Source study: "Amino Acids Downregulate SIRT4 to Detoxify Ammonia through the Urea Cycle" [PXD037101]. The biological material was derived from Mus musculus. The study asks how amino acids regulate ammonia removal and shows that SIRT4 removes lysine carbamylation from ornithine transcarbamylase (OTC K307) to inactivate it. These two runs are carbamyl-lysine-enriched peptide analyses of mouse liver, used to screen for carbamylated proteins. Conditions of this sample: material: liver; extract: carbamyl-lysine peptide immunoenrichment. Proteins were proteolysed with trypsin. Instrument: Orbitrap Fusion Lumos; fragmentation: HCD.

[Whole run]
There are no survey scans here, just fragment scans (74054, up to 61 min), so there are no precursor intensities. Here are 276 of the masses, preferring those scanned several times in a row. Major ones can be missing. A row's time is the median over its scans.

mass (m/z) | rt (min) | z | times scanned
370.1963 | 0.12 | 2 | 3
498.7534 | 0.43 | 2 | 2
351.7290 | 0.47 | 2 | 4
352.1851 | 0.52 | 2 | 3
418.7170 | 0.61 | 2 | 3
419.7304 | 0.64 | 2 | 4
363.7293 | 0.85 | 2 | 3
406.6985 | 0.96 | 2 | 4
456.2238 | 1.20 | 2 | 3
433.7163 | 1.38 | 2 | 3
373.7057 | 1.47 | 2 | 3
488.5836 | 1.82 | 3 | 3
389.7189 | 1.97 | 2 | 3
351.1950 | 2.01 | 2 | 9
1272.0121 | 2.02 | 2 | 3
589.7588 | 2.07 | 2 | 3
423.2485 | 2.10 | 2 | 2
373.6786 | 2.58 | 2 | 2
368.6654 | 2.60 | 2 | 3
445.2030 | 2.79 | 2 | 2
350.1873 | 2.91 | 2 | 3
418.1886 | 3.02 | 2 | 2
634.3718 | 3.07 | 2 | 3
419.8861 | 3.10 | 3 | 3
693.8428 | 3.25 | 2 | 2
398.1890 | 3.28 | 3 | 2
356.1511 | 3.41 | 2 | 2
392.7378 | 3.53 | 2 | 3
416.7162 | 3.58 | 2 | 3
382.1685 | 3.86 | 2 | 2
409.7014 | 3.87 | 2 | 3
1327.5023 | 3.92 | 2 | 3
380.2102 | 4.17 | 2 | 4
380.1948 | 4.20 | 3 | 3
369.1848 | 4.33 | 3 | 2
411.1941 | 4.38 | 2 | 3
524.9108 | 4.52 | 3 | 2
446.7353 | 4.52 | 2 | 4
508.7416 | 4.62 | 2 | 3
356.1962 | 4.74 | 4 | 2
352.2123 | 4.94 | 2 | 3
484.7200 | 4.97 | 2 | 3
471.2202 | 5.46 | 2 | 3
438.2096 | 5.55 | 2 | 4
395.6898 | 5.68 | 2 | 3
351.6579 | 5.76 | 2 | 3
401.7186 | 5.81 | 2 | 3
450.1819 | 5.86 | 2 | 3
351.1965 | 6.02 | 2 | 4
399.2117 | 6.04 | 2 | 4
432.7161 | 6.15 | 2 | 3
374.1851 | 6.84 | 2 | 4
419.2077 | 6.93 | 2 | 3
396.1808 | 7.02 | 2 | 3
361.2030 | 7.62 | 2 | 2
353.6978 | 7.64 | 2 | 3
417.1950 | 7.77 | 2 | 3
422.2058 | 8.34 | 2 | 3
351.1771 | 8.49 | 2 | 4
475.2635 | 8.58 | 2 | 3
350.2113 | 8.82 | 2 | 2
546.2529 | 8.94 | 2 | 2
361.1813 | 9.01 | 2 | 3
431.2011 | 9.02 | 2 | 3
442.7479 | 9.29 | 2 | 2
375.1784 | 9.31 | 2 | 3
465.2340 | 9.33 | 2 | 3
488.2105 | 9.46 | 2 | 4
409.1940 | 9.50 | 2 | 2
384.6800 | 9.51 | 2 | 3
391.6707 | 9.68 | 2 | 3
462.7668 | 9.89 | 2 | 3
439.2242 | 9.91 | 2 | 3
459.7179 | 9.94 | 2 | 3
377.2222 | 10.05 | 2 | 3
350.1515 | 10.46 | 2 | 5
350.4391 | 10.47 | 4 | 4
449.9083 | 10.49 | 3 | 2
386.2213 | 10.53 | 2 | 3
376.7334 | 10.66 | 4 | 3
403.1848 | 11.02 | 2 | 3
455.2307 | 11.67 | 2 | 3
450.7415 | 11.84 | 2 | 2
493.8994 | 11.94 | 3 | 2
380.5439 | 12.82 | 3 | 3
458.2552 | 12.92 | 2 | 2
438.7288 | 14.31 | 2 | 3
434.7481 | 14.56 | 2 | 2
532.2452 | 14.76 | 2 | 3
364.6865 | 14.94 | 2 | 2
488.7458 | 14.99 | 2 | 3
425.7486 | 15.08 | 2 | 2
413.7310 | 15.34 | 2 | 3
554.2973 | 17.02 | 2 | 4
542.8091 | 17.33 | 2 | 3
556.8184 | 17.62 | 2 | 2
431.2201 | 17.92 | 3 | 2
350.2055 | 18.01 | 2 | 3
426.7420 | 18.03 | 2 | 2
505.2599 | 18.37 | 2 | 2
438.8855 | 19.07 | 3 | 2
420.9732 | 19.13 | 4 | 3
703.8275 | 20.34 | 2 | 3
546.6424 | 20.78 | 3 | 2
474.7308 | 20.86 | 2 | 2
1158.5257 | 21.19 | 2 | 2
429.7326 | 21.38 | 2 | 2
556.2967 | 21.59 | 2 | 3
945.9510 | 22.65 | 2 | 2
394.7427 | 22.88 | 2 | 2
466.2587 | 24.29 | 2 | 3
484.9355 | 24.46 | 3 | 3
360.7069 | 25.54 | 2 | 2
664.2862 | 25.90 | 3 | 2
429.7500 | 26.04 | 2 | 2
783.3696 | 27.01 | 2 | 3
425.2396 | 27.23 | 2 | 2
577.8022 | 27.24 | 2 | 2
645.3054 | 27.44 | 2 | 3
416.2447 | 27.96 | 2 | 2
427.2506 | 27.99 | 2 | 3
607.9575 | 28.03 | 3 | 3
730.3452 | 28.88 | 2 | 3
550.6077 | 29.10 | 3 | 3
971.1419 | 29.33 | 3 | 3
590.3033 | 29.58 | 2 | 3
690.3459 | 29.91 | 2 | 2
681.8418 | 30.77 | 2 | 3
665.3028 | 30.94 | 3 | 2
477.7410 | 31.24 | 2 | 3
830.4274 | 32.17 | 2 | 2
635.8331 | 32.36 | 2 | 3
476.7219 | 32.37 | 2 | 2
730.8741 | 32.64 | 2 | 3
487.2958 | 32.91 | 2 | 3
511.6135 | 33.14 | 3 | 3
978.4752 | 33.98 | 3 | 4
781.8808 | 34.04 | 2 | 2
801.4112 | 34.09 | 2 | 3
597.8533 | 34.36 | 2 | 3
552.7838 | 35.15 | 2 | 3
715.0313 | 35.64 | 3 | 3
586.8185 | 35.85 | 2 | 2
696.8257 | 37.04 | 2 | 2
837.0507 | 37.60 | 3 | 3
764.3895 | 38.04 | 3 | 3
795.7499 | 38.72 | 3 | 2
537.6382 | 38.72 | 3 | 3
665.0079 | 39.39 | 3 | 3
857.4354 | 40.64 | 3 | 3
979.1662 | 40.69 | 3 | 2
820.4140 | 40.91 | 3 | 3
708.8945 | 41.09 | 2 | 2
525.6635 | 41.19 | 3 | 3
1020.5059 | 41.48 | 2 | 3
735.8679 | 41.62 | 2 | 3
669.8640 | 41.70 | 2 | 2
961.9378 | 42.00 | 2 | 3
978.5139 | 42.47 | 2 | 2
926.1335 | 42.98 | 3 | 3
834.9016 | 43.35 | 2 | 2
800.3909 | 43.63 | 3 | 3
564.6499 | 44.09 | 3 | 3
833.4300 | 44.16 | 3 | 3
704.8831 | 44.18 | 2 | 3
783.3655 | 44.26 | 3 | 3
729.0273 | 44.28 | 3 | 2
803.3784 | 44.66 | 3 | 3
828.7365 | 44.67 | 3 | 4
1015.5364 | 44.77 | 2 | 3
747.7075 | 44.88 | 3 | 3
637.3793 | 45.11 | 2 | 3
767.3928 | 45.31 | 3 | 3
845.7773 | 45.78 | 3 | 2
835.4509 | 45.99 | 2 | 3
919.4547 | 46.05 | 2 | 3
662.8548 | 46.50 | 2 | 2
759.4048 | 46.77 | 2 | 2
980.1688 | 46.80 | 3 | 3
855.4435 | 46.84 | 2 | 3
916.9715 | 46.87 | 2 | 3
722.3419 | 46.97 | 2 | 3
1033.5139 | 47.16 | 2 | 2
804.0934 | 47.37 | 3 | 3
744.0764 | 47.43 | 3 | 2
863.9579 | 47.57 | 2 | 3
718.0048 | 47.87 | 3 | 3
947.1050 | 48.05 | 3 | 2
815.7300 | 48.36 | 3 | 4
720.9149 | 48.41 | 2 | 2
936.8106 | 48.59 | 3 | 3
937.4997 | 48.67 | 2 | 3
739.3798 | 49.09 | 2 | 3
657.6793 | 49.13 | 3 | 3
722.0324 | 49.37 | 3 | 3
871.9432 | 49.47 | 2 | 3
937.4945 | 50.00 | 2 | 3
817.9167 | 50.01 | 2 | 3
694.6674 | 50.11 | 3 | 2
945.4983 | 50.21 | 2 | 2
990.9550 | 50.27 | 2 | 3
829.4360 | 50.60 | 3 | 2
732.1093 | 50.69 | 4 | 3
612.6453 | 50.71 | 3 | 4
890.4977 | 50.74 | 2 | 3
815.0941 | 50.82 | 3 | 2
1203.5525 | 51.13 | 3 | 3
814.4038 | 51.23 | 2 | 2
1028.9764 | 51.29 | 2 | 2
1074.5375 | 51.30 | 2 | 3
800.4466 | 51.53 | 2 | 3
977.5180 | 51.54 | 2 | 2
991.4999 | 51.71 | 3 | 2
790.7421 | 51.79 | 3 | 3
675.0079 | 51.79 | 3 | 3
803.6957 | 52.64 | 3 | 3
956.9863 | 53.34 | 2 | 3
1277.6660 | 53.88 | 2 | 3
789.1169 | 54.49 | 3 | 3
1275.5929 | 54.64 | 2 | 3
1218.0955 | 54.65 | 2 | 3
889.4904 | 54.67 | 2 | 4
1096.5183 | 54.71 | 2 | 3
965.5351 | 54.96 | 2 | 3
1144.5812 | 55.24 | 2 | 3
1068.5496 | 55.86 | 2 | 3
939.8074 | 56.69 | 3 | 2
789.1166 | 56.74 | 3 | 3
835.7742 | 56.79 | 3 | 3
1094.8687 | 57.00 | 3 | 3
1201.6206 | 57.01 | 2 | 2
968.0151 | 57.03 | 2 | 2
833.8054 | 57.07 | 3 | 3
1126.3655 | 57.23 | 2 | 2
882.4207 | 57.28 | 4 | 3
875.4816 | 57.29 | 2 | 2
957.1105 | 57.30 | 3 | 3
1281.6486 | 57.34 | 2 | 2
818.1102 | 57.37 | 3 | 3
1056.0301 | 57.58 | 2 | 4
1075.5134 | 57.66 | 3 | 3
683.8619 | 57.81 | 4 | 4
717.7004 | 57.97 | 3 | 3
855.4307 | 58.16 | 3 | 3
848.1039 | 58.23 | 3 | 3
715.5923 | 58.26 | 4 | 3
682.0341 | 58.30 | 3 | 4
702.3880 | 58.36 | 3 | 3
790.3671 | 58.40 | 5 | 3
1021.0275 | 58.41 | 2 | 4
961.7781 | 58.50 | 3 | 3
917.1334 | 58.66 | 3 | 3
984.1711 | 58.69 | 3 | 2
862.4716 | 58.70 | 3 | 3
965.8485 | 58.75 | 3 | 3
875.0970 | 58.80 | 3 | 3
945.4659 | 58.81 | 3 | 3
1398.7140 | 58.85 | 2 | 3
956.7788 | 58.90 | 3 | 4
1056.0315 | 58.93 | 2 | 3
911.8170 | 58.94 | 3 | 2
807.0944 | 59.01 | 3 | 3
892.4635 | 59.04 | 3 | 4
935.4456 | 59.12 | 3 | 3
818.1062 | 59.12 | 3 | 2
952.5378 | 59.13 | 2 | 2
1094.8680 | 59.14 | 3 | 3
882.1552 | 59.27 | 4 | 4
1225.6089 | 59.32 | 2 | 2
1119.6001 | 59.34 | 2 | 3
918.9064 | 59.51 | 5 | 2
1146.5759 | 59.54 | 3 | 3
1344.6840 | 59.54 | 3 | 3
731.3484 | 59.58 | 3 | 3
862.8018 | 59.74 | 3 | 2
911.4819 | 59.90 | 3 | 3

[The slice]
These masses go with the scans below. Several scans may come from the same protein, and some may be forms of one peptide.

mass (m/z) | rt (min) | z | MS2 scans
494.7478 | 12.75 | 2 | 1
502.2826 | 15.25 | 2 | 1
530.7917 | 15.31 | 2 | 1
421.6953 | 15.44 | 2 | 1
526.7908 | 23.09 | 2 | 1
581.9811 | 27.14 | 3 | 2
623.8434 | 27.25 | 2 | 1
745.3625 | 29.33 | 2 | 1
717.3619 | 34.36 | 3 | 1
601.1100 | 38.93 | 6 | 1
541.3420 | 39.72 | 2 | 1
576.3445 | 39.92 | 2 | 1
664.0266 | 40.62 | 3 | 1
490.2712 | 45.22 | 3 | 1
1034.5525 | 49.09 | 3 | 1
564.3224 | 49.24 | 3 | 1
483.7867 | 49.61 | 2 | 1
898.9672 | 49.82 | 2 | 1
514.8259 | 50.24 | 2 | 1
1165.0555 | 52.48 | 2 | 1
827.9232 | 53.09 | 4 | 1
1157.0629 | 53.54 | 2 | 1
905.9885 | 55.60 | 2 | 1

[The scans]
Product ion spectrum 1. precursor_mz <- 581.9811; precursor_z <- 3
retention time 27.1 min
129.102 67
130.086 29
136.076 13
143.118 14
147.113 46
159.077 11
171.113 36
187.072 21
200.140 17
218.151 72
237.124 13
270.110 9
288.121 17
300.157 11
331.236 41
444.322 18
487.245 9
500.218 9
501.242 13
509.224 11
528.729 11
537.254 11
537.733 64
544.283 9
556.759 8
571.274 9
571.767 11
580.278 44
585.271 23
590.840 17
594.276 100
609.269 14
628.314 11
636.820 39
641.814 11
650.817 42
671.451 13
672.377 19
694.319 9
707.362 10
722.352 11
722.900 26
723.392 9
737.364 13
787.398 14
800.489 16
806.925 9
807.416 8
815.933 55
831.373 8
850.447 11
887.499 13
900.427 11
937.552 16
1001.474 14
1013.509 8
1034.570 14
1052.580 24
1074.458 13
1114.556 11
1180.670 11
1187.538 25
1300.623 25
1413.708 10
Interpreted peaks: 147.11 y1+ +K | 218.15 y2+ +A | 331.24 y3+ +I | 444.32 y4+ +I | 671.45 y6+ +NI | 800.49 y7+ +E | 937.55 y8+ +H | 1052.58 y9+ +D | 1180.67 y10+ +K | 590.84 y10++ | 672.38 y11++ +Y | 722.90 y12++ +T | 815.93 y14++ +GE | 171.11 b2+ +LG | 300.16 b3+ +E | 537.25 b9++ | 1187.54 b10+ +N | 594.28 b10++ | 1300.62 b11+ +I | 650.82 b11++ | 1413.71 b12+ +I | 707.36 b12++ | 129.10 y1-H2O+ | 130.09 y1-NH3+ | 200.14 y2-H2O+ | 1034.57 y9-H2O+ | 806.93 y14-H2O++ | 807.42 y14-NH3++ | 585.27 b10-H2O++ | 641.81 b11-H2O++ | 143.12 a2+ | 159.08 int(GE-CO) | 187.07 int(GE) | 270.11 int(GET-H2O) | 288.12 int(GET) | 136.08 imm. Y
Putative peptide: LGETYKDHENIIIAK, almost certain
Protein: Protein disulfide-isomerase (P4hb, P09103)

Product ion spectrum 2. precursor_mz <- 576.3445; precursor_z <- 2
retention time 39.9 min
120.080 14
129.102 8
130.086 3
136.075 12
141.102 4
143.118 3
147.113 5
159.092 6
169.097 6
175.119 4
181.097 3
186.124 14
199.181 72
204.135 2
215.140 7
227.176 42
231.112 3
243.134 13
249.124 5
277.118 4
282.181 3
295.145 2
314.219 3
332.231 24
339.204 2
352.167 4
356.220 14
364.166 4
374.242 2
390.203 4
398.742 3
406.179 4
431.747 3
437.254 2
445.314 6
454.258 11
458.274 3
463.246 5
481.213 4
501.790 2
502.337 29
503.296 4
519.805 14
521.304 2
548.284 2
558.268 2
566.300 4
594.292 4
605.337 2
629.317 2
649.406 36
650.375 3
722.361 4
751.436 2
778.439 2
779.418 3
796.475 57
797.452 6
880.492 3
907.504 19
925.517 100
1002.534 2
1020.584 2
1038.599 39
Interpreted peaks: 147.11 y1+ +K | 332.23 y2+ +K[Carbamidomethyl] | 445.31 y3+ +L | 502.34 y4+ +G | 649.41 y5+ +F | 796.48 y6+ +F | 398.74 y6++ | 925.52 y7+ +E | 1038.60 y8+ +L | 519.81 y8++ | 227.18 b2+ +IL | 356.22 b3+ +E | 129.10 y1-H2O+ | 130.09 y1-NH3+ | 314.22 y2-H2O+ | 907.50 y7-H2O+ | 454.26 y7-H2O++ | 1020.58 y8-H2O+ | 199.18 a2+ | 215.14 int(LE-CO) | 243.13 int(LE) | 249.12 int(EF-CO) | 277.12 int(EF) | 295.15 int(FF) | 352.17 int(FFG) | 390.20 int(LEF) | 481.21 int(EFFG) | 503.30 int(FGLK[Carbamidomethyl]) | 120.08 imm. F
Putative peptide: ILEFFGLK[Carbamidomethyl]K, more likely than not
Protein: Protein disulfide-isomerase (P4hb, P09103), if the peptide is right

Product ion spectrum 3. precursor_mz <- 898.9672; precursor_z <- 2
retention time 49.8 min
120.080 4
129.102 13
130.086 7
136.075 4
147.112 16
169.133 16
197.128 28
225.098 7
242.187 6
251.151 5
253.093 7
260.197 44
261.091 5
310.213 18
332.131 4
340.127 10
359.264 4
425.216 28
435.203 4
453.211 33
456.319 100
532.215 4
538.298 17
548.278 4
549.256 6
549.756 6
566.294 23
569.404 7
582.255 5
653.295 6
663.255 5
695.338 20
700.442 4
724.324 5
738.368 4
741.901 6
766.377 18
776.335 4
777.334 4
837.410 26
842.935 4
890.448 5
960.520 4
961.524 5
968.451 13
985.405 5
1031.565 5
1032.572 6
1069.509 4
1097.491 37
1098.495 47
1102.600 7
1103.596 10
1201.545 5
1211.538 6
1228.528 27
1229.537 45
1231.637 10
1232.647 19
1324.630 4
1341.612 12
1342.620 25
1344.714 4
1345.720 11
Interpreted peaks: 147.11 y1+ +K | 260.20 y2+ +L | 359.26 y3+ +V | 456.32 y4+ +P | 569.40 y5+ +I | 700.44 y6+ +M | 960.52 y8+ +ME | 1031.57 y9+ +A | 1102.60 y10+ +A | 1231.64 y11+ +E | 1344.71 y12+ +L | 453.21 b4+ | 566.29 b5+ +L | 695.34 b6+ +E | 766.38 b7+ +A | 837.41 b8+ +A | 968.45 b9+ +M | 1097.49 b10+ +E | 549.26 b10++ | 1228.53 b11+ +M | 1341.61 b12+ +I | 129.10 y1-H2O+ | 130.09 y1-NH3+ | 242.19 y2-H2O+ | 435.20 b4-H2O+ | 548.28 b5-H2O+ | 425.22 a4+ | 538.30 a5+ | 890.45 prec-NH3++ | 169.13 int(PV-CO) | 197.13 int(PV) | 225.10 int(DH-CO) | 251.15 int(HL) | 253.09 int(DH) | 261.09 int(ME) | 310.21 int(IPV) | 340.13 int(SDH) | 549.76 b10++ 13C | 1032.57 y9+ 13C | 1098.50 b10+ 13C
Putative peptide: ISDHLEAAMEMIPVLK, almost certain
Protein: Dimethylglycine dehydrogenase, mitochondrial (Dmgdh, Q9DBT9)

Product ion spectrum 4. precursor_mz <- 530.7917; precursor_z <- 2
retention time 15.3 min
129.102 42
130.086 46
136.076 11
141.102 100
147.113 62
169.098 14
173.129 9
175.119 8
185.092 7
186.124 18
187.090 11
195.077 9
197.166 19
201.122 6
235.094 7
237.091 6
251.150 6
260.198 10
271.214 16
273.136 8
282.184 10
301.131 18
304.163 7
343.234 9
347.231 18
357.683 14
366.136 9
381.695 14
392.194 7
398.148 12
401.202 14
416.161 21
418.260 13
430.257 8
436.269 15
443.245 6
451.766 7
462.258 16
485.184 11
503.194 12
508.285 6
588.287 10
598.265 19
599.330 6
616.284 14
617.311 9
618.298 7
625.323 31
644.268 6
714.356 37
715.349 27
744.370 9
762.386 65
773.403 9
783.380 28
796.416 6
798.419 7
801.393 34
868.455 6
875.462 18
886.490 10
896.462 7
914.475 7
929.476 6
Interpreted peaks: 147.11 y1+ +K | 260.20 y2+ +I | 347.23 y3+ +S | 462.26 y4+ +D | 625.32 y5+ +Y | 762.39 y6+ +H | 381.70 y6++ | 875.46 y7+ +I | 436.27 b3+ +K[Carbamidomethyl]IH | 599.33 b4+ +Y | 714.36 b5+ +D | 357.68 b5++ | 801.39 b6+ +S | 401.20 b6++ | 914.48 b7+ +I | 129.10 y1-H2O+ | 130.09 y1-NH3+ | 304.16 y5-H2O++ | 744.37 y6-H2O+ | 282.18 b2-NH3+ | 418.26 b3-H2O+ | 783.38 b6-H2O+ | 392.19 b6-H2O++ | 896.46 b7-H2O+ | 271.21 a2+ | 773.40 a6+ | 173.13 int(SI-CO) | 201.12 int(SI) | 251.15 int(IH) | 273.14 int(HY-CO) | 301.13 int(HY) | 416.16 int(HYD) | 503.19 int(HYDS) | 136.08 imm. Y
Putative peptide: K[Carbamidomethyl]IHYDSIK, more likely than not; [Carbamidomethyl]-KIHYDSIK, less likely
These differ only in where the modification sits.
Protein: Dimethylglycine dehydrogenase, mitochondrial (Dmgdh, Q9DBT9)

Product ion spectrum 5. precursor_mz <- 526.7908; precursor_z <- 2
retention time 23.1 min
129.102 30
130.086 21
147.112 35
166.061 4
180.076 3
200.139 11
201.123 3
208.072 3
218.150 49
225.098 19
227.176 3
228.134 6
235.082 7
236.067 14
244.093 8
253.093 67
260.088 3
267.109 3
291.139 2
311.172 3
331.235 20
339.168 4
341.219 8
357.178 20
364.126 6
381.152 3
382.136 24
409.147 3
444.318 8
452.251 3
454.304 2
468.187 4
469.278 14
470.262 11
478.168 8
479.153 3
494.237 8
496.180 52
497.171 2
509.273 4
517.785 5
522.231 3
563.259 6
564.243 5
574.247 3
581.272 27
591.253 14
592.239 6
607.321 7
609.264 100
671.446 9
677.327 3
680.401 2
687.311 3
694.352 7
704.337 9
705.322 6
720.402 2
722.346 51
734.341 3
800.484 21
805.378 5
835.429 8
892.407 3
Against scan 1, this peptide measures about 691.35 Da lighter. Shared peaks include that scan's y1+, y2+, y3+, y4+, y6+ and y7+. Shifted by that mass: that scan's b10+ to 496.18 (b4+ here), b11+ to 609.26 (b5+ here), b12+ to 722.35 (b6+ here).
Interpreted peaks: 147.11 y1+ +K | 218.15 y2+ +A | 331.24 y3+ +I | 444.32 y4+ +I | 671.45 y6+ +NI | 800.48 y7+ +E | 469.28 y8++ +H | 253.09 b2+ +DH | 382.14 b3+ +E | 496.18 b4+ +N | 609.26 b5+ +I | 722.35 b6+ +I | 835.43 b7+ +I | 129.10 y1-H2O+ | 130.09 y1-NH3+ | 200.14 y2-H2O+ | 201.12 y2-NH3+ | 235.08 b2-H2O+ | 364.13 b3-H2O+ | 478.17 b4-H2O+ | 479.15 b4-NH3+ | 591.25 b5-H2O+ | 592.24 b5-NH3+ | 704.34 b6-H2O+ | 705.32 b6-NH3+ | 225.10 a2+ | 468.19 a4+ | 581.27 a5+ | 694.35 a6+ | 517.79 prec-H2O++ | 227.18 int(II) | 228.13 int(NI) | 244.09 int(EN) | 267.11 int(HE) | 339.17 int(ENI-H2O) | 341.22 int(NII) | 357.18 int(ENI) | 381.15 int(HEN) | 454.30 int(NIII) | 470.26 int(ENII) | 494.24 int(HENI)
Putative peptide: DHENIIIAK, almost certain
Protein: Protein disulfide-isomerase (P4hb, P09103)

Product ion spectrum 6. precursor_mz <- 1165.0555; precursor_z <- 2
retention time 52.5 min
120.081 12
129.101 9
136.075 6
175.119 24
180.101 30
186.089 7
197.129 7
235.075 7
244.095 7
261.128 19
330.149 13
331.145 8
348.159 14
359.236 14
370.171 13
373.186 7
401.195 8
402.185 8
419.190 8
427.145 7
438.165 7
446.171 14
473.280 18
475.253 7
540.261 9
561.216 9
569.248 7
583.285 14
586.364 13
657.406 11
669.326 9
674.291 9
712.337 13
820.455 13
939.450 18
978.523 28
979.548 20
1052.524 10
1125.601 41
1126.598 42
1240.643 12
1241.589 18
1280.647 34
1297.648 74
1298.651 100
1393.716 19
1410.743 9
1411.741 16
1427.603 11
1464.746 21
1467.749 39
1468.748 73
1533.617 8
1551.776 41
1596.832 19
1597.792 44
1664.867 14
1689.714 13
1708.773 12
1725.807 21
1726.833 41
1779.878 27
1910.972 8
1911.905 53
Interpreted peaks: 175.12 y1+ +R | 359.24 y3+ +AL | 473.28 y4+ +N | 586.36 y5+ +L | 657.41 y6+ +A | 820.46 y7+ +Y | 978.52 y9+ +GT | 1125.60 y10+ +F | 1240.64 y11+ +D | 1297.65 y12+ +G | 1410.74 y13+ +I | 1467.75 y14+ +G | 1596.83 y15+ +E | 261.13 b2+ +IM[Oxidation] | 348.16 b3+ +S | 419.19 b4+ +A | 1280.65 y12-NH3+ | 1393.72 y13-NH3+ | 197.13 b2-CH4SO+ | 330.15 b3-H2O+ | 120.08 imm. F | 136.08 imm. Y | 1126.60 y10+ 13C | 1298.65 y12+ 13C
Putative peptide: IM[Oxidation]SAGQEEGIGDFGTYALNALR, almost certain
Protein: Dimethylglycine dehydrogenase, mitochondrial (Dmgdh, Q9DBT9)

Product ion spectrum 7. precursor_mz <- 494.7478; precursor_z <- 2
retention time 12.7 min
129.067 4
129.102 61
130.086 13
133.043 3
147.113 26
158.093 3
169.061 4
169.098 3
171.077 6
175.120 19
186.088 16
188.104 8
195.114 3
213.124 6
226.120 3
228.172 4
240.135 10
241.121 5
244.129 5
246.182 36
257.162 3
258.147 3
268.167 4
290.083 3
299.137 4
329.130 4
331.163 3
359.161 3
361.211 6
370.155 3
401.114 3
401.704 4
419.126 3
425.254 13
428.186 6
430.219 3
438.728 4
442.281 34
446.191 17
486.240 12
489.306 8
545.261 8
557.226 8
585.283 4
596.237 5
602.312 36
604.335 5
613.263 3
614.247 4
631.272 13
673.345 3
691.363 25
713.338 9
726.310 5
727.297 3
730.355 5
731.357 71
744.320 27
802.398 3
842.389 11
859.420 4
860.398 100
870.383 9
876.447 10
Interpreted peaks: 175.12 y1+ +R | 442.28 y4+ +PAV | 602.31 y5+ +C[Carbamidomethyl] | 731.36 y6+ +E | 860.40 y7+ +E | 258.15 b2+ +KE | 158.09 y1-NH3+ | 257.16 y2-NH3+ | 425.25 y4-NH3+ | 585.28 y5-NH3+ | 713.34 y6-H2O+ | 842.39 y7-H2O+ | 240.14 b2-H2O+ | 241.12 b2-NH3+ | 486.24 prec-NH3++ | 169.10 int(PA) | 268.17 int(PAV) | 290.08 int(EC[Carbamidomethyl]) | 329.13 int(C[Carbamidomethyl]PA) | 401.11 int(EEC[Carbamidomethyl]-H2O) | 419.13 int(EEC[Carbamidomethyl]) | 133.04 imm. C(cam)
Putative peptide: KEEC[Carbamidomethyl]PAVR, almost certain
Protein: Protein disulfide-isomerase (P4hb, P09103)

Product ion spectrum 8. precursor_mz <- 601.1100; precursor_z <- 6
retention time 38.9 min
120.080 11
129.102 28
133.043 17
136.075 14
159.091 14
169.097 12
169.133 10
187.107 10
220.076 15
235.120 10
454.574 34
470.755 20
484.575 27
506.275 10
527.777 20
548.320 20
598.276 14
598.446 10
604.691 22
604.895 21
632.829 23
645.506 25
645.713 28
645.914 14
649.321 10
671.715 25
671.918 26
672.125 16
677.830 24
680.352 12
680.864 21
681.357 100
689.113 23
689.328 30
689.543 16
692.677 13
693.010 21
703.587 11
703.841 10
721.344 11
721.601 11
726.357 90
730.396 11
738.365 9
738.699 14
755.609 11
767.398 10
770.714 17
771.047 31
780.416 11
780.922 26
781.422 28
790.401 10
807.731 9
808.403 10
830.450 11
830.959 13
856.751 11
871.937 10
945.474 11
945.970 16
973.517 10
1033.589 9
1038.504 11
Interpreted peaks: 506.28 y4+ | 527.78 y8++ | 649.32 y10++ +QD | 677.83 y11++ +G | 726.36 y12++ +P | 484.58 y12+++ | 790.40 y13++ +K | 871.94 y14++ +Y | 945.47 y15++ +F | 1038.50 y16++ +W | 692.68 y16+++ | 738.37 y17+++ +H | 770.71 y18+++ +P | 133.04 a1+ | 220.08 a2+ | 120.08 imm. F | 136.08 imm. Y | 159.09 imm. W | 693.01 y16+++ 13C | 738.70 y17+++ 13C | 771.05 y18+++ 13C | 945.97 y15++ 13C
Putative peptide: C[Carbamidomethyl]SMGFHAGWEQPHWFYKPGQDTQYRPSFR selected as M+1, highly likely
Protein: Dimethylglycine dehydrogenase, mitochondrial (Dmgdh, Q9DBT9)

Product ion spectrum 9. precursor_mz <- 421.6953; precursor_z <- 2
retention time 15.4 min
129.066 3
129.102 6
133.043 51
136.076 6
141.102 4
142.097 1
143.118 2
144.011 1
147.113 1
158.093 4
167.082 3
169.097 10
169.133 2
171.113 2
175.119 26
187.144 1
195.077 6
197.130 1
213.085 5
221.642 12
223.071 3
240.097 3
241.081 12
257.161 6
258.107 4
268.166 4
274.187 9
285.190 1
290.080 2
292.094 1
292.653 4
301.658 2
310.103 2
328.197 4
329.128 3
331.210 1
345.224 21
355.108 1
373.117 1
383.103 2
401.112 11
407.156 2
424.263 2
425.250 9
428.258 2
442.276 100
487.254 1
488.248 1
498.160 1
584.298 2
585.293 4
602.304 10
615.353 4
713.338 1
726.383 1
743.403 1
Against scan 7, this peptide measures about 146.11 Da lighter. The peaks in common include scan 7's y1+, y4+ and y5+.
Interpreted peaks: 175.12 y1+ +R | 274.19 y2+ +V | 345.22 y3+ +A | 442.28 y4+ +P | 221.64 y4++ | 602.30 y5+ +C[Carbamidomethyl] | 301.66 y5++ | 713.34 y6+ +E[Dehydrated] | 241.08 b2+ +EE[Dehydrated] | 401.11 b3+ +C[Carbamidomethyl] | 498.16 b4+ +P | 158.09 y1-NH3+ | 257.16 y2-NH3+ | 328.20 y3-NH3+ | 424.26 y4-H2O+ | 425.25 y4-NH3+ | 223.07 b2-H2O+ | 383.10 b3-H2O+ | 213.09 a2+ | 373.12 a3+ | 141.10 int(PA-CO) | 143.12 int(AV-CO) | 169.10 int(PA) | 171.11 int(AV) | 268.17 int(PAV) | 329.13 int(C[Carbamidomethyl]PA) | 133.04 imm. C(cam)
Putative peptide: EE[Dehydrated]C[Carbamidomethyl]PAVR, about even; E[Dehydrated]EC[Carbamidomethyl]PAVR, about even
These differ only in where the modification sits.
Protein: Protein disulfide-isomerase (P4hb, P09103)

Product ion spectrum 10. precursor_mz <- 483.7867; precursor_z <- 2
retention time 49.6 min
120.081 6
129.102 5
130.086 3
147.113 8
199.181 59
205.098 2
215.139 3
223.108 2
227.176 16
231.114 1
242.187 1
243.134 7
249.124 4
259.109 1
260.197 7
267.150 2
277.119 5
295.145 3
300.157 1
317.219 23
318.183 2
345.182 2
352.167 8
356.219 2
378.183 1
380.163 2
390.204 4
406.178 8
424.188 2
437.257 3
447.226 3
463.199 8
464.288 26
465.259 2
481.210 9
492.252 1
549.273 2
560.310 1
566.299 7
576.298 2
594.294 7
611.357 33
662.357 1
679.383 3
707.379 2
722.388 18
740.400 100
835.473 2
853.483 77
Interpreted peaks: 147.11 y1+ +K | 260.20 y2+ +L | 317.22 y3+ +G | 464.29 y4+ +F | 611.36 y5+ +F | 740.40 y6+ +E | 853.48 y7+ +L | 227.18 b2+ +IL | 356.22 b3+ +E | 707.38 b6+ +FFG | 129.10 y1-H2O+ | 130.09 y1-NH3+ | 242.19 y2-H2O+ | 722.39 y6-H2O+ | 835.47 y7-H2O+ | 199.18 a2+ | 679.38 a6+ | 205.10 int(FG) | 215.14 int(LE-CO) | 243.13 int(LE) | 249.12 int(EF-CO) | 259.11 int(EF-H2O) | 267.15 int(FF-CO) | 277.12 int(EF) | 295.15 int(FF) | 318.18 int(FGL) | 352.17 int(FFG) | 390.20 int(LEF) | 406.18 int(EFF-H2O) | 424.19 int(EFF) | 481.21 int(EFFG) | 120.08 imm. F
Putative peptide: ILEFFGLK, almost certain
Protein: Protein disulfide-isomerase (P4hb, P09103)

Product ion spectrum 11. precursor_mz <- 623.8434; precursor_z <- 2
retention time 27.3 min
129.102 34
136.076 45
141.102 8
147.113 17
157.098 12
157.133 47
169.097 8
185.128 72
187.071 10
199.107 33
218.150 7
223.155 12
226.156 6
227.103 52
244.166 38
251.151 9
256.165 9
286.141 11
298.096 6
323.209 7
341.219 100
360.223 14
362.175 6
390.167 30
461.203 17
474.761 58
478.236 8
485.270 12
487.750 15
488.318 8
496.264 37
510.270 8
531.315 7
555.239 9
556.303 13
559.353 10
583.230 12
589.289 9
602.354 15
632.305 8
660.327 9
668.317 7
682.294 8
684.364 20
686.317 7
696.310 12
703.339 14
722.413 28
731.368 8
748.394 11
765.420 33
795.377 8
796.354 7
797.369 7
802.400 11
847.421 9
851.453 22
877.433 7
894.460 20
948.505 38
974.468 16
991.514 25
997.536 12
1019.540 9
Interpreted peaks: none
Putative peptide: no confident match

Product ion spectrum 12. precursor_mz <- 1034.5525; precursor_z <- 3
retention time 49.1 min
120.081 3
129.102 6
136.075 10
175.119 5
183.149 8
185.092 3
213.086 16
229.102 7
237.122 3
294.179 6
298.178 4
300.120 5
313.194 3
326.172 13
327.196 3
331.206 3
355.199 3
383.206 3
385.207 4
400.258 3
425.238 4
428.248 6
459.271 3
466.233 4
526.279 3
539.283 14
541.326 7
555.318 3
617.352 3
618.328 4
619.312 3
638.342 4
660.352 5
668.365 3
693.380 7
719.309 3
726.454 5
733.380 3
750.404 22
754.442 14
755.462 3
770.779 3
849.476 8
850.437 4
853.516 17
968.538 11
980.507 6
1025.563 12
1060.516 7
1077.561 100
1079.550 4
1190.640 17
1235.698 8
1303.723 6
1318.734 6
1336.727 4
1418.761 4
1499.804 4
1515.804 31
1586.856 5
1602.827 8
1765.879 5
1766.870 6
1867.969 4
Interpreted peaks: 175.12 y1+ +R | 331.21 y3+ +GV | 459.27 y4+ +Q | 693.38 y6+ +PH | 750.40 y7+ +G | 849.48 y8+ +V | 425.24 y8++ | 980.51 y9+ +M | 1077.56 y10+ +P | 539.28 y10++ | 1190.64 y11+ +L | 1303.72 y12+ +I | 1418.76 y13+ +D | 1515.80 y14+ +P | 1602.83 y15+ +S | 1765.88 y16+ +Y | 428.25 b4+ | 541.33 b5+ +I | 754.44 b7+ +NV | 853.52 b8+ +V | 968.54 b9+ +N[Deamidated] | 1025.56 b10+ +G | 1235.70 b12+ +PI | 1336.73 b13+ +T | 1499.80 b14+ +Y | 1586.86 b15+ +S | 733.38 y7-NH3+ | 1060.52 y10-NH3+ | 638.34 b6-NH3+ | 1318.73 b13-H2O+ | 660.35 b13-NH3++ | 726.45 a7+ | 185.09 int(SP) | 213.09 int(PD) | 229.10 int(PM) | 300.12 int(SPD) | 326.17 int(PDI) | 136.08 imm. Y | 1766.87 y16+ 13C
Putative peptide: KADIINVVN[Deamidated]GPITYSPDILPMVGPHQGVR, almost certain
Protein: Dimethylglycine dehydrogenase, mitochondrial (Dmgdh, Q9DBT9)

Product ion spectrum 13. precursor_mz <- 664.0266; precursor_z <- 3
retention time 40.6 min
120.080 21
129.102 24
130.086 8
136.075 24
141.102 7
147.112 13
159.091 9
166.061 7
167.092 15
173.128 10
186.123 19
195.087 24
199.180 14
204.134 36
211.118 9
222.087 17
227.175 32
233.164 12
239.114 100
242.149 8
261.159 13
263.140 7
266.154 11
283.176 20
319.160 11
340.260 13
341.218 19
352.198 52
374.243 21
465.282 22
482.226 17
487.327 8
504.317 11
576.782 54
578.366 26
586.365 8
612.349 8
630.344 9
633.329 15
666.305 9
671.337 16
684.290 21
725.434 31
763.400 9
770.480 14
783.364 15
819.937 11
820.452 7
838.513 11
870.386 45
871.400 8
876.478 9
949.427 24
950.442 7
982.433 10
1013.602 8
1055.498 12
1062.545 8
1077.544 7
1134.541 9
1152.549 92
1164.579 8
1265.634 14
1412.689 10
Interpreted peaks: 147.11 y1+ +K | 204.13 y2+ +G | 319.16 y3+ +D | 482.23 y4+ +Y | 684.29 y6+ +SD | 783.36 y7+ +V | 870.39 y8+ +S | 1055.50 y9+ +K[Carbamidomethyl] | 1152.55 y10+ +P | 576.78 y10++ | 1265.63 y11+ +L | 633.33 y11++ | 1412.69 y12+ +F | 763.40 y13++ +L | 819.94 y14++ +L | 876.48 y15++ +I | 630.34 y16+++ +H | 239.11 b2+ +TH | 352.20 b3+ +I | 465.28 b4+ +L | 578.37 b5+ +L | 725.43 b6+ +F | 838.51 b7+ +L | 129.10 y1-H2O+ | 130.09 y1-NH3+ | 186.12 y2-H2O+ | 1134.54 y10-H2O+ | 211.12 a2+ | 199.18 int(IL-CO) | 227.18 int(IL) | 233.16 int(LF-CO) | 261.16 int(LF) | 283.18 int(PK[Carbamidomethyl]) | 340.26 int(ILL) | 374.24 int(LLF) | 487.33 int(ILLF) | 671.34 int(PK[Carbamidomethyl]SVSD) | 120.08 imm. F | 136.08 imm. Y
Putative peptide: THILLFLPK[Carbamidomethyl]SVSDYDGK, highly likely
Protein: Protein disulfide-isomerase (P4hb, P09103)

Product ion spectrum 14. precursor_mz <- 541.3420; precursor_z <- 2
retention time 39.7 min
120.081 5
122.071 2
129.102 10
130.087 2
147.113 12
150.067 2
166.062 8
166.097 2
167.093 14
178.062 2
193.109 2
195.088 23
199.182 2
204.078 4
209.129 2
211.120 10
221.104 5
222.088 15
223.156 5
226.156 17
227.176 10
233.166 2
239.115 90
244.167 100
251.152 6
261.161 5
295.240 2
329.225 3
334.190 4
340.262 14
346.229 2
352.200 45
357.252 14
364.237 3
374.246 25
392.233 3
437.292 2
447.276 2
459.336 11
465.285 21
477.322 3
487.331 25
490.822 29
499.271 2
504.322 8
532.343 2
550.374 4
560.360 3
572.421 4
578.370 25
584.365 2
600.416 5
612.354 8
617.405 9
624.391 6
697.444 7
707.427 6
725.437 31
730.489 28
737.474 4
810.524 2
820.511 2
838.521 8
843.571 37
Compared with scan 13, this peptide measures about 908.39 Da lighter. Shared peaks include that scan's b2+, b3+, b4+, b5+, b6+, b7+ and y1+. Shifted by that mass: scan 13's y10+ to 244.17 (y2+ here), y11+ to 357.25 (y3+ here).
Interpreted peaks: 147.11 y1+ +K | 244.17 y2+ +P | 357.25 y3+ +L | 504.32 y4+ +F | 617.41 y5+ +L | 730.49 y6+ +L | 843.57 y7+ +I | 490.82 y8++ +H | 239.12 b2+ +TH | 352.20 b3+ +I | 465.29 b4+ +L | 578.37 b5+ +L | 725.44 b6+ +F | 838.52 b7+ +L | 129.10 y1-H2O+ | 130.09 y1-NH3+ | 226.16 y2-H2O+ | 221.10 b2-H2O+ | 334.19 b3-H2O+ | 447.28 b4-H2O+ | 560.36 b5-H2O+ | 707.43 b6-H2O+ | 820.51 b7-H2O+ | 211.12 a2+ | 437.29 a4+ | 550.37 a5+ | 697.44 a6+ | 810.52 a7+ | 532.34 prec-H2O++ | 199.18 int(IL-CO) | 223.16 int(HI-CO) | 227.18 int(IL) | 233.17 int(LF-CO) | 251.15 int(HI) | 261.16 int(LF) | 340.26 int(ILL) | 364.24 int(HIL) | 374.25 int(LLF) | 477.32 int(HILL) | 487.33 int(ILLF) | 120.08 imm. F
Putative peptide: THILLFLPK, almost certain
Protein: Protein disulfide-isomerase (P4hb, P09103)

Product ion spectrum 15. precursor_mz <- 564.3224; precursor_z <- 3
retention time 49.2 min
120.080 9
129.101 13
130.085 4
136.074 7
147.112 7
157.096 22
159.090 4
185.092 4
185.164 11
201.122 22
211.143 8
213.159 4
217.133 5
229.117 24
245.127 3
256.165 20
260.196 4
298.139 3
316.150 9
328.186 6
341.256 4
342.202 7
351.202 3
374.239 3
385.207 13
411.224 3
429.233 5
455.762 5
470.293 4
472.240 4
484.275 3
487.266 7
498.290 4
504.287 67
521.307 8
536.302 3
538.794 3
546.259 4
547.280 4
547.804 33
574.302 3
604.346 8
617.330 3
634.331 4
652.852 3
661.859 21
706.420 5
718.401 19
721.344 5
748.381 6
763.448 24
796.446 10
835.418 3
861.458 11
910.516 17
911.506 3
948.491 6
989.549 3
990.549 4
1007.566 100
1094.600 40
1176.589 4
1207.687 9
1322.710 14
Interpreted peaks: 147.11 y1+ +K | 260.20 y2+ +I | 374.24 y3+ +N | 521.31 y4+ +F | 706.42 y5+ +K[Carbamidomethyl] | 763.45 y6+ +G | 910.52 y7+ +F | 455.76 y7++ | 1007.57 y8+ +P | 504.29 y8++ | 1094.60 y9+ +S | 547.80 y9++ | 1207.69 y10+ +L | 604.35 y10++ | 1322.71 y11+ +D | 661.86 y11++ | 718.40 y12++ +I | 796.45 y14++ +GV | 157.10 b2+ +VG | 256.17 b3+ +V | 484.28 b5+ +ID | 130.09 y1-NH3+ | 990.55 y8-NH3+ | 538.79 y9-H2O++ | 652.85 y11-H2O++ | 129.10 a2+ | 185.09 int(SP) | 185.16 int(VI-CO) | 201.12 int(LS) | 213.16 int(VI) | 217.13 int(PF-CO) | 229.12 int(ID) | 245.13 int(PF) | 298.14 int(DLS-H2O) | 316.15 int(DLS) | 328.19 int(VID) | 342.20 int(IDL) | 385.21 int(GVID) | 429.23 int(IDLS) | 487.27 int(PFGK[Carbamidomethyl]) | 634.33 int(PFGK[Carbamidomethyl]F) | 748.38 int(PFGK[Carbamidomethyl]FN) | 120.08 imm. F
Putative peptide: VGVIDLSPFGK[Carbamidomethyl]FNIK, more likely than not
Protein: Dimethylglycine dehydrogenase, mitochondrial (Dmgdh, Q9DBT9), if the peptide is right

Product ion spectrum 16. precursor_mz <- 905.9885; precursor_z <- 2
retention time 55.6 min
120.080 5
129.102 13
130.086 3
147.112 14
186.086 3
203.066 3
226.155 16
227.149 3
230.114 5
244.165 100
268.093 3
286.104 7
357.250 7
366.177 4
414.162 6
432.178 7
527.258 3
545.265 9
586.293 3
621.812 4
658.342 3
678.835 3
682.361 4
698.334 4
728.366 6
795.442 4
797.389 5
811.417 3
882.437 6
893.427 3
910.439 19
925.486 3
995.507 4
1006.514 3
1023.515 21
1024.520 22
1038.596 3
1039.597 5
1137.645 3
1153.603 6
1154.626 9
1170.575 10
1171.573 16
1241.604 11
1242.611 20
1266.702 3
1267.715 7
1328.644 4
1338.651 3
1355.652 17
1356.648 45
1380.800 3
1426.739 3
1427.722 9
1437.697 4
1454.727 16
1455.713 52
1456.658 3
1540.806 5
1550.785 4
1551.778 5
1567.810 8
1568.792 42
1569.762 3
Interpreted peaks: 147.11 y1+ +K | 244.17 y2+ +P | 357.25 y3+ +I | 1038.60 y9+ | 1266.70 y11+ +LD | 203.07 b2+ +DS | 432.18 b4+ +TQ | 545.27 b5+ +L | 658.34 b6+ +L | 910.44 b8+ +DH | 1023.52 b9+ +L | 1170.58 b10+ +F | 1241.60 b11+ +A | 1355.65 b12+ +N | 1454.73 b13+ +V | 1567.81 b14+ +I | 129.10 y1-H2O+ | 130.09 y1-NH3+ | 226.16 y2-H2O+ | 286.10 b3-H2O+ | 414.16 b4-H2O+ | 1338.65 b12-NH3+ | 1437.70 b13-NH3+ | 1550.79 b14-NH3+ | 882.44 a8+ | 1426.74 a13+ | 186.09 int(AN) | 230.11 int(TQ) | 366.18 int(LDH) | 120.08 imm. F | 1024.52 b9+ 13C | 1551.78 b14-NH3+ 13C
Putative peptide: DSTQLLDHLFANVIPK, almost certain
Protein: Dimethylglycine dehydrogenase, mitochondrial (Dmgdh, Q9DBT9)

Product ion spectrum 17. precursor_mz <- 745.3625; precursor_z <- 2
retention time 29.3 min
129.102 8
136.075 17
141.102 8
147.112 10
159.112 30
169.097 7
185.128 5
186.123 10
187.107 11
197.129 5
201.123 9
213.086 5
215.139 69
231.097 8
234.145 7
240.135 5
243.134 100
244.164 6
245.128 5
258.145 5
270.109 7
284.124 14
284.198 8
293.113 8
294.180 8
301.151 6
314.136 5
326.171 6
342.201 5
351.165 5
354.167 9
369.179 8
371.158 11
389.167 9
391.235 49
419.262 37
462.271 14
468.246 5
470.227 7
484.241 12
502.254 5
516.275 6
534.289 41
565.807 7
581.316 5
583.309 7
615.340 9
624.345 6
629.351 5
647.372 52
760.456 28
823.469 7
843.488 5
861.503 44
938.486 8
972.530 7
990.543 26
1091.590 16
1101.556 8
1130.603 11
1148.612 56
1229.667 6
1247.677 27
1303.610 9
Interpreted peaks: 147.11 y1+ +K | 294.18 y2+ +F | 468.25 y4+ +SS | 823.47 y7+ +GK[Carbamidomethyl]L | 938.49 y8+ +D | 1101.56 y9+ +Y | 1303.61 y11+ +SD | 187.11 b2+ +SV | 389.17 b4+ +SD | 129.10 y1-H2O+ | 169.10 b2-H2O+ | 371.16 b4-H2O+ | 159.11 a2+ | 136.08 imm. Y
Putative peptide: SVSDYDGK[Carbamidomethyl]LSSFK, about even
Protein: Protein disulfide-isomerase (P4hb, P09103), if the peptide is right

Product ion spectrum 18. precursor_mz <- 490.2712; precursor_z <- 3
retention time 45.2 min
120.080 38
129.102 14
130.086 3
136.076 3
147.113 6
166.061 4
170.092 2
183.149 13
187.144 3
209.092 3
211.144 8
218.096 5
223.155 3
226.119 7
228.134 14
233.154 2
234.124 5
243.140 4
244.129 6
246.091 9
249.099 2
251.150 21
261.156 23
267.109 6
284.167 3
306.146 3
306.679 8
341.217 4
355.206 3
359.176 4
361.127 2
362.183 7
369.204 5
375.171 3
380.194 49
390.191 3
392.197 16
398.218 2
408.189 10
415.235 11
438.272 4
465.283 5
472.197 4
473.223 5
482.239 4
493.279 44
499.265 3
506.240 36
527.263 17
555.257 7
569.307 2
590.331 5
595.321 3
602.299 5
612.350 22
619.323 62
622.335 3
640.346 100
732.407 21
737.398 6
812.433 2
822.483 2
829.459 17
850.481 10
Interpreted peaks: 147.11 y1+ +K | 261.16 y2+ +N | 392.20 y3+ +M | 506.24 y4+ +N | 619.32 y5+ +L | 732.41 y6+ +L | 829.46 y7+ +P | 415.24 y7++ | 251.15 b2+ +IH | 380.19 b3+ +E | 493.28 b4+ +L | 640.35 b5+ +F | 737.40 b6+ +P | 369.20 b6++ | 850.48 b7+ +L | 129.10 y1-H2O+ | 130.09 y1-NH3+ | 244.13 y2-NH3+ | 375.17 y3-NH3+ | 602.30 y5-NH3+ | 812.43 y7-NH3+ | 362.18 b3-H2O+ | 622.34 b5-H2O+ | 223.16 a2+ | 465.28 a4+ | 612.35 a5+ | 822.48 a7+ | 183.15 int(PL-CO) | 211.14 int(PL) | 218.10 int(NM-CO) | 228.13 int(LN) | 246.09 int(NM) | 249.10 int(HE-H2O) | 267.11 int(HE) | 341.22 int(LLN) | 359.18 int(LNM) | 438.27 int(PLLN) | 527.26 int(HELF) | 120.08 imm. F
Putative peptide: IHELFPLLNMNK, almost certain
Protein: Dimethylglycine dehydrogenase, mitochondrial (Dmgdh, Q9DBT9)

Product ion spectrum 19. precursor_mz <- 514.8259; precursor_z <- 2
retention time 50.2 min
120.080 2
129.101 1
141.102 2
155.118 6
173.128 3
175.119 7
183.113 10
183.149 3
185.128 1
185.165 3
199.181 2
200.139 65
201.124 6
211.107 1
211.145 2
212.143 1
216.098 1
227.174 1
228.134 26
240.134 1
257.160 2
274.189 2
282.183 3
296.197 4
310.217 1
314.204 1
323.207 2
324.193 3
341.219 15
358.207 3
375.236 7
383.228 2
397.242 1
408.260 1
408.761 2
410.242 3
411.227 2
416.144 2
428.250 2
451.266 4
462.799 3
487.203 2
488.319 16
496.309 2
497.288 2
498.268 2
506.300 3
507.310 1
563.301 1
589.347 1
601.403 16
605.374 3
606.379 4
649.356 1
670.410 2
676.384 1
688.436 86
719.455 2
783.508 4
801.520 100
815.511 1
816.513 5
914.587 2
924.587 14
Interpreted peaks: 175.12 y1+ +R | 274.19 y2+ +V | 375.24 y3+ +T | 488.32 y4+ +I | 601.40 y5+ +L | 688.44 y6+ +S | 801.52 y7+ +L | 228.13 b2+ +NL | 341.22 b3+ +L | 428.25 b4+ +S | 257.16 y2-NH3+ | 358.21 y3-NH3+ | 783.51 y7-H2O+ | 211.11 b2-NH3+ | 323.21 b3-H2O+ | 324.19 b3-NH3+ | 410.24 b4-H2O+ | 411.23 b4-NH3+ | 200.14 a2+ | 173.13 int(LS-CO) | 183.11 int(LS-H2O) | 199.18 int(LL-CO) | 201.12 int(LS) | 227.17 int(LL)
Putative peptide: NLLSLITVR, almost certain
Protein: Sodium-dependent phosphate transport protein 3 (Slc17a2, Q5SZA1)

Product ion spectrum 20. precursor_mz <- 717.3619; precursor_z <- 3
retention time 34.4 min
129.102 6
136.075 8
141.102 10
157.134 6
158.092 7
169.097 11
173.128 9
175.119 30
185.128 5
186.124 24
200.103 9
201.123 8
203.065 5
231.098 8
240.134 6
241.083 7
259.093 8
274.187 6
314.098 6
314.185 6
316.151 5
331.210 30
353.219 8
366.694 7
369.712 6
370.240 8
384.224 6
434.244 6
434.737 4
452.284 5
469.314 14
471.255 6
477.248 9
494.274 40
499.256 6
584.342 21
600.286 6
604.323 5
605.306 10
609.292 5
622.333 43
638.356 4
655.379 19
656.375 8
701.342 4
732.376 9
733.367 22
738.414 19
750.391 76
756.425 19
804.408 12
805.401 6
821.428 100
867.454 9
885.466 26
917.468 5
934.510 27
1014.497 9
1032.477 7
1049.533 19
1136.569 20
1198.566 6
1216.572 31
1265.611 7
Interpreted peaks: 175.12 y1+ +R | 274.19 y2+ +V | 331.21 y3+ +G | 494.27 y4+ +Y | 622.33 y5+ +Q | 750.39 y6+ +Q | 821.43 y7+ +A | 934.51 y8+ +L | 1049.53 y9+ +D | 1136.57 y10+ +S | 1265.61 y11+ +E | 185.13 b2+ +LA | 370.24 b3+ +K[Carbamidomethyl] | 469.31 b4+ +V | 584.34 b5+ +D | 655.38 b6+ +A | 756.43 b7+ +T | 885.47 b8+ +E | 1014.50 b9+ +E | 1216.57 b11+ +SD | 158.09 y1-NH3+ | 314.19 y3-NH3+ | 477.25 y4-NH3+ | 605.31 y5-NH3+ | 733.37 y6-NH3+ | 804.41 y7-NH3+ | 353.22 b3-NH3+ | 452.28 b4-NH3+ | 638.36 b6-NH3+ | 738.41 b7-H2O+ | 369.71 b7-H2O++ | 867.45 b8-H2O+ | 1198.57 b11-H2O+ | 157.13 a2+ | 200.10 int(AQ) | 203.07 int(SD) | 231.10 int(TE) | 241.08 int(EE-H2O) | 259.09 int(EE) | 316.15 int(SDL) | 471.26 int(AK[Carbamidomethyl]VD) | 136.08 imm. Y
Putative peptide: LAK[Carbamidomethyl]VDATEESDLAQQYGVR, more likely than not; [Carbamidomethyl]-LAKVDATEESDLAQQYGVR, less likely
These differ only in where the modification sits.
Protein: Protein disulfide-isomerase (P4hb, P09103)

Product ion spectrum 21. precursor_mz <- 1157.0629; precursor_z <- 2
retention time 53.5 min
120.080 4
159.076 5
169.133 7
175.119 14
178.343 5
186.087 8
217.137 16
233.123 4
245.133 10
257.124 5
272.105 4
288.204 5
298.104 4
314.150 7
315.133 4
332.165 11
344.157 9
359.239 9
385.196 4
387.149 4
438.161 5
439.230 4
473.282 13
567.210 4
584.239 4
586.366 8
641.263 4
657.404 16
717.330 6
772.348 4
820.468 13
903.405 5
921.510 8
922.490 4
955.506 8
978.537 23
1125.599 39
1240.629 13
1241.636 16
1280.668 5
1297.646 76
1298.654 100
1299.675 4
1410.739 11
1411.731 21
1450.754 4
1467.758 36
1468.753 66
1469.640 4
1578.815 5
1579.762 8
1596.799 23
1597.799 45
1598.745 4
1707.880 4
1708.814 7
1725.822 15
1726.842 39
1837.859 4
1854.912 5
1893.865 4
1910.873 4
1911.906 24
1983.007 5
Relative to scan 6, this peptide measures about 15.99 Da lighter. Recurring here: that scan's y7+, y9+, y10+, y11+, y12+, y13+, y14+ and y15+. Shifted by that mass: scan 6's b3+ to 332.17.
Interpreted peaks: 175.12 y1+ +R | 288.20 y2+ +L | 359.24 y3+ +A | 473.28 y4+ +N | 586.37 y5+ +L | 657.40 y6+ +A | 820.47 y7+ +Y | 921.51 y8+ +T | 978.54 y9+ +G | 1125.60 y10+ +F | 1240.63 y11+ +D | 1297.65 y12+ +G | 1410.74 y13+ +I | 1467.76 y14+ +G | 1596.80 y15+ +E | 1725.82 y16+ +E | 245.13 b2+ +IM | 332.17 b3+ +S | 717.33 b7+ | 1450.75 y14-NH3+ | 1579.76 y15-NH3+ | 1708.81 y16-NH3+ | 314.15 b3-H2O+ | 385.20 b4-H2O+ | 217.14 a2+ | 159.08 int(SA) | 186.09 int(GQ) | 257.12 int(AGQ) | 344.16 int(SAGQ) | 387.15 int(QEE) | 120.08 imm. F | 1241.64 y11+ 13C | 1298.65 y12+ 13C
Putative peptide: IMSAGQEEGIGDFGTYALNALR, almost certain
Protein: Dimethylglycine dehydrogenase, mitochondrial (Dmgdh, Q9DBT9)

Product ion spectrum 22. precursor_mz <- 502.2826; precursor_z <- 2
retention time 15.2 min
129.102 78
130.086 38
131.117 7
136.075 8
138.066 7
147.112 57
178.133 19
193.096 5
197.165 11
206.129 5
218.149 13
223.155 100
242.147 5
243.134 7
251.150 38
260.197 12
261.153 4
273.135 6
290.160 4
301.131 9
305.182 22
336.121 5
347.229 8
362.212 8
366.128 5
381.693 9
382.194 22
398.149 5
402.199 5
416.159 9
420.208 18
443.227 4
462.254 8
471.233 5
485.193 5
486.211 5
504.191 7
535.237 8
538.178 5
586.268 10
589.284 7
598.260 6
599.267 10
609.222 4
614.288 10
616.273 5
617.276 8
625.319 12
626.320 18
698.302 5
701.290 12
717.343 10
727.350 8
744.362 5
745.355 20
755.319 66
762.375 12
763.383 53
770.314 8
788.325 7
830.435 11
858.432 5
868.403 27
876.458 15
Interpreted peaks: 147.11 y1+ +K | 260.20 y2+ +I | 347.23 y3+ +S | 462.25 y4+ +D | 625.32 y5+ +Y | 762.38 y6+ +H | 381.69 y6++ | 744.36 b6+ | 129.10 y1-H2O+ | 130.09 y1-NH3+ | 745.36 y6-NH3+ | 858.43 y7-NH3+ | 366.13 int(YDS) | 416.16 int(HYD) | 136.08 imm. Y
Putative peptide: KIHYDSIK, almost certain
Protein: Dimethylglycine dehydrogenase, mitochondrial (Dmgdh, Q9DBT9)
Likely co-fragmented peptide: HIGYDDSAK, 2+, precursor 503.24. Ions: 218.15 y2+ | 251.15 b2+ | 305.18 y3+ | 420.21 y4+ | 471.23 b4+ | 535.24 y5+ | 698.30 y6+ | 701.29 b6+ | 755.32 y7+ | 788.33 b7+ | 868.40 y8+

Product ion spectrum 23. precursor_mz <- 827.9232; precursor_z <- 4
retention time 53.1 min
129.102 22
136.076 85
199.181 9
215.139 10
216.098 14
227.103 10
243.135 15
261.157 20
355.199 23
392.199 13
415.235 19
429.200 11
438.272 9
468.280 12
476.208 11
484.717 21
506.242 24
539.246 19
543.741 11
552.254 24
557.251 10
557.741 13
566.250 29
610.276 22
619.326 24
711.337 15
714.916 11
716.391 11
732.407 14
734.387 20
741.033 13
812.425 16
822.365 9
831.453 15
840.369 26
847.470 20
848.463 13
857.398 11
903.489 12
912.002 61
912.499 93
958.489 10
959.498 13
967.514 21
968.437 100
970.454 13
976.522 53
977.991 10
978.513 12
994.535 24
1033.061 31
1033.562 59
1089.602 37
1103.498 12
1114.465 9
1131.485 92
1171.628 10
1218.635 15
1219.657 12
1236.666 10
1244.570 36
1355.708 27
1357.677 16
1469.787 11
Relative to scan 18, the neutral mass is about 1839.87 Da heavier. Shared peaks include that scan's y2+, y3+, y4+, y5+, y6+ and y7++.
Interpreted peaks: 261.16 y2+ +NK | 392.20 y3+ +M | 506.24 y4+ +N | 619.33 y5+ +L | 732.41 y6+ +L | 415.24 y7++ +P | 976.52 y8+ +F | 1089.60 y9+ +L | 1218.64 y10+ +E | 1355.71 y11+ +H | 912.00 y15++ | 1033.06 y17++ +IE | 216.10 b2+ +TN | 539.25 b4+ +WH | 610.28 b5+ +A | 840.37 b7+ +TE | 968.44 b8+ +Q | 484.72 b8++ | 1131.49 b9+ +Y | 566.25 b9++ | 1244.57 b10+ +I | 1357.68 b11+ +I | 129.10 y1-H2O+ | 812.43 y7-NH3+ | 959.50 y8-NH3+ | 903.49 y15-NH3++ | 967.51 y16-H2O++ | 822.37 b7-H2O+ | 476.21 b8-NH3++ | 1114.47 b9-NH3+ | 557.25 b9-H2O++ | 557.74 b9-NH3++ | 1103.50 a9+ | 215.14 int(IE-CO) | 227.10 int(EP) | 243.14 int(IE) | 355.20 int(PEK) | 438.27 int(PLLN) | 734.39 int(PEKIHE) | 136.08 imm. Y | 912.50 y15++ 13C | 1033.56 y17++ 13C
Putative peptide: TNWHATEQYIIEPEKIHELFPLLNMNK, almost certain
Protein: Dimethylglycine dehydrogenase, mitochondrial (Dmgdh, Q9DBT9)

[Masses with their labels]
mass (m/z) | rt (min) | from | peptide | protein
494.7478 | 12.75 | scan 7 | KEEC[Carbamidomethyl]PAVR | P4hb
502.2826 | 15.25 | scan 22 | KIHYDSIK | Dmgdh
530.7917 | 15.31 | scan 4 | K[Carbamidomethyl]IHYDSIK (site uncertain) | Dmgdh
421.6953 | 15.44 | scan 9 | EE[Dehydrated]C[Carbamidomethyl]PAVR (site uncertain) | P4hb
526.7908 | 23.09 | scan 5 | DHENIIIAK | P4hb
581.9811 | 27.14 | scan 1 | LGETYKDHENIIIAK | P4hb
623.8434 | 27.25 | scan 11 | unknown | -
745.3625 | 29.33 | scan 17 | SVSDYDGK[Carbamidomethyl]LSSFK (only a guess) | P4hb, if the peptide is right
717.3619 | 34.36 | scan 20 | LAK[Carbamidomethyl]VDATEESDLAQQYGVR (site uncertain) | P4hb
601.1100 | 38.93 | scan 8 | C[Carbamidomethyl]SMGFHAGWEQPHWFYKPGQDTQYRPSFR selected as M+1 | Dmgdh
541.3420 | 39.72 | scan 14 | THILLFLPK | P4hb
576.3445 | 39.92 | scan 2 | ILEFFGLK[Carbamidomethyl]K (uncertain) | P4hb, if the peptide is right
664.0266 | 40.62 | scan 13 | THILLFLPK[Carbamidomethyl]SVSDYDGK | P4hb
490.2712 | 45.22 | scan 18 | IHELFPLLNMNK | Dmgdh
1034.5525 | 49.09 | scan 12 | KADIINVVN[Deamidated]GPITYSPDILPMVGPHQGVR | Dmgdh
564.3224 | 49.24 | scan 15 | VGVIDLSPFGK[Carbamidomethyl]FNIK (uncertain) | Dmgdh, if the peptide is right
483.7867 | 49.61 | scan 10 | ILEFFGLK | P4hb
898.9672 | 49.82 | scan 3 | ISDHLEAAMEMIPVLK | Dmgdh
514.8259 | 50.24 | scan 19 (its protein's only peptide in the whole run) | NLLSLITVR | Slc17a2 (rests on one peptide)
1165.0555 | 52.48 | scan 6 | IM[Oxidation]SAGQEEGIGDFGTYALNALR | Dmgdh
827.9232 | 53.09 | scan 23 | TNWHATEQYIIEPEKIHELFPLLNMNK | Dmgdh
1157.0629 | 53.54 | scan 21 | IMSAGQEEGIGDFGTYALNALR | Dmgdh
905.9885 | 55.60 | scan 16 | DSTQLLDHLFANVIPK | Dmgdh

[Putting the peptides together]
- Scans 1, 5, 7, 9, 10, 13, 14 and 20: 8 peptides of Protein disulfide-isomerase (P4hb, P09103). These scans cover residues 81-99, 257-273, 303-318 and 412-426 of its 509 residues. Scans 2 and 17 may belong here too.
- Scans 3, 4, 6, 8, 12, 16, 18, 21, 22 and 23: 8 peptides of Dimethylglycine dehydrogenase, mitochondrial (Dmgdh, Q9DBT9). These scans cover residues 100-107, 147-173, 338-382, 475-503, 539-554 and 691-712 of its 869 residues. Scan 15 may belong here too.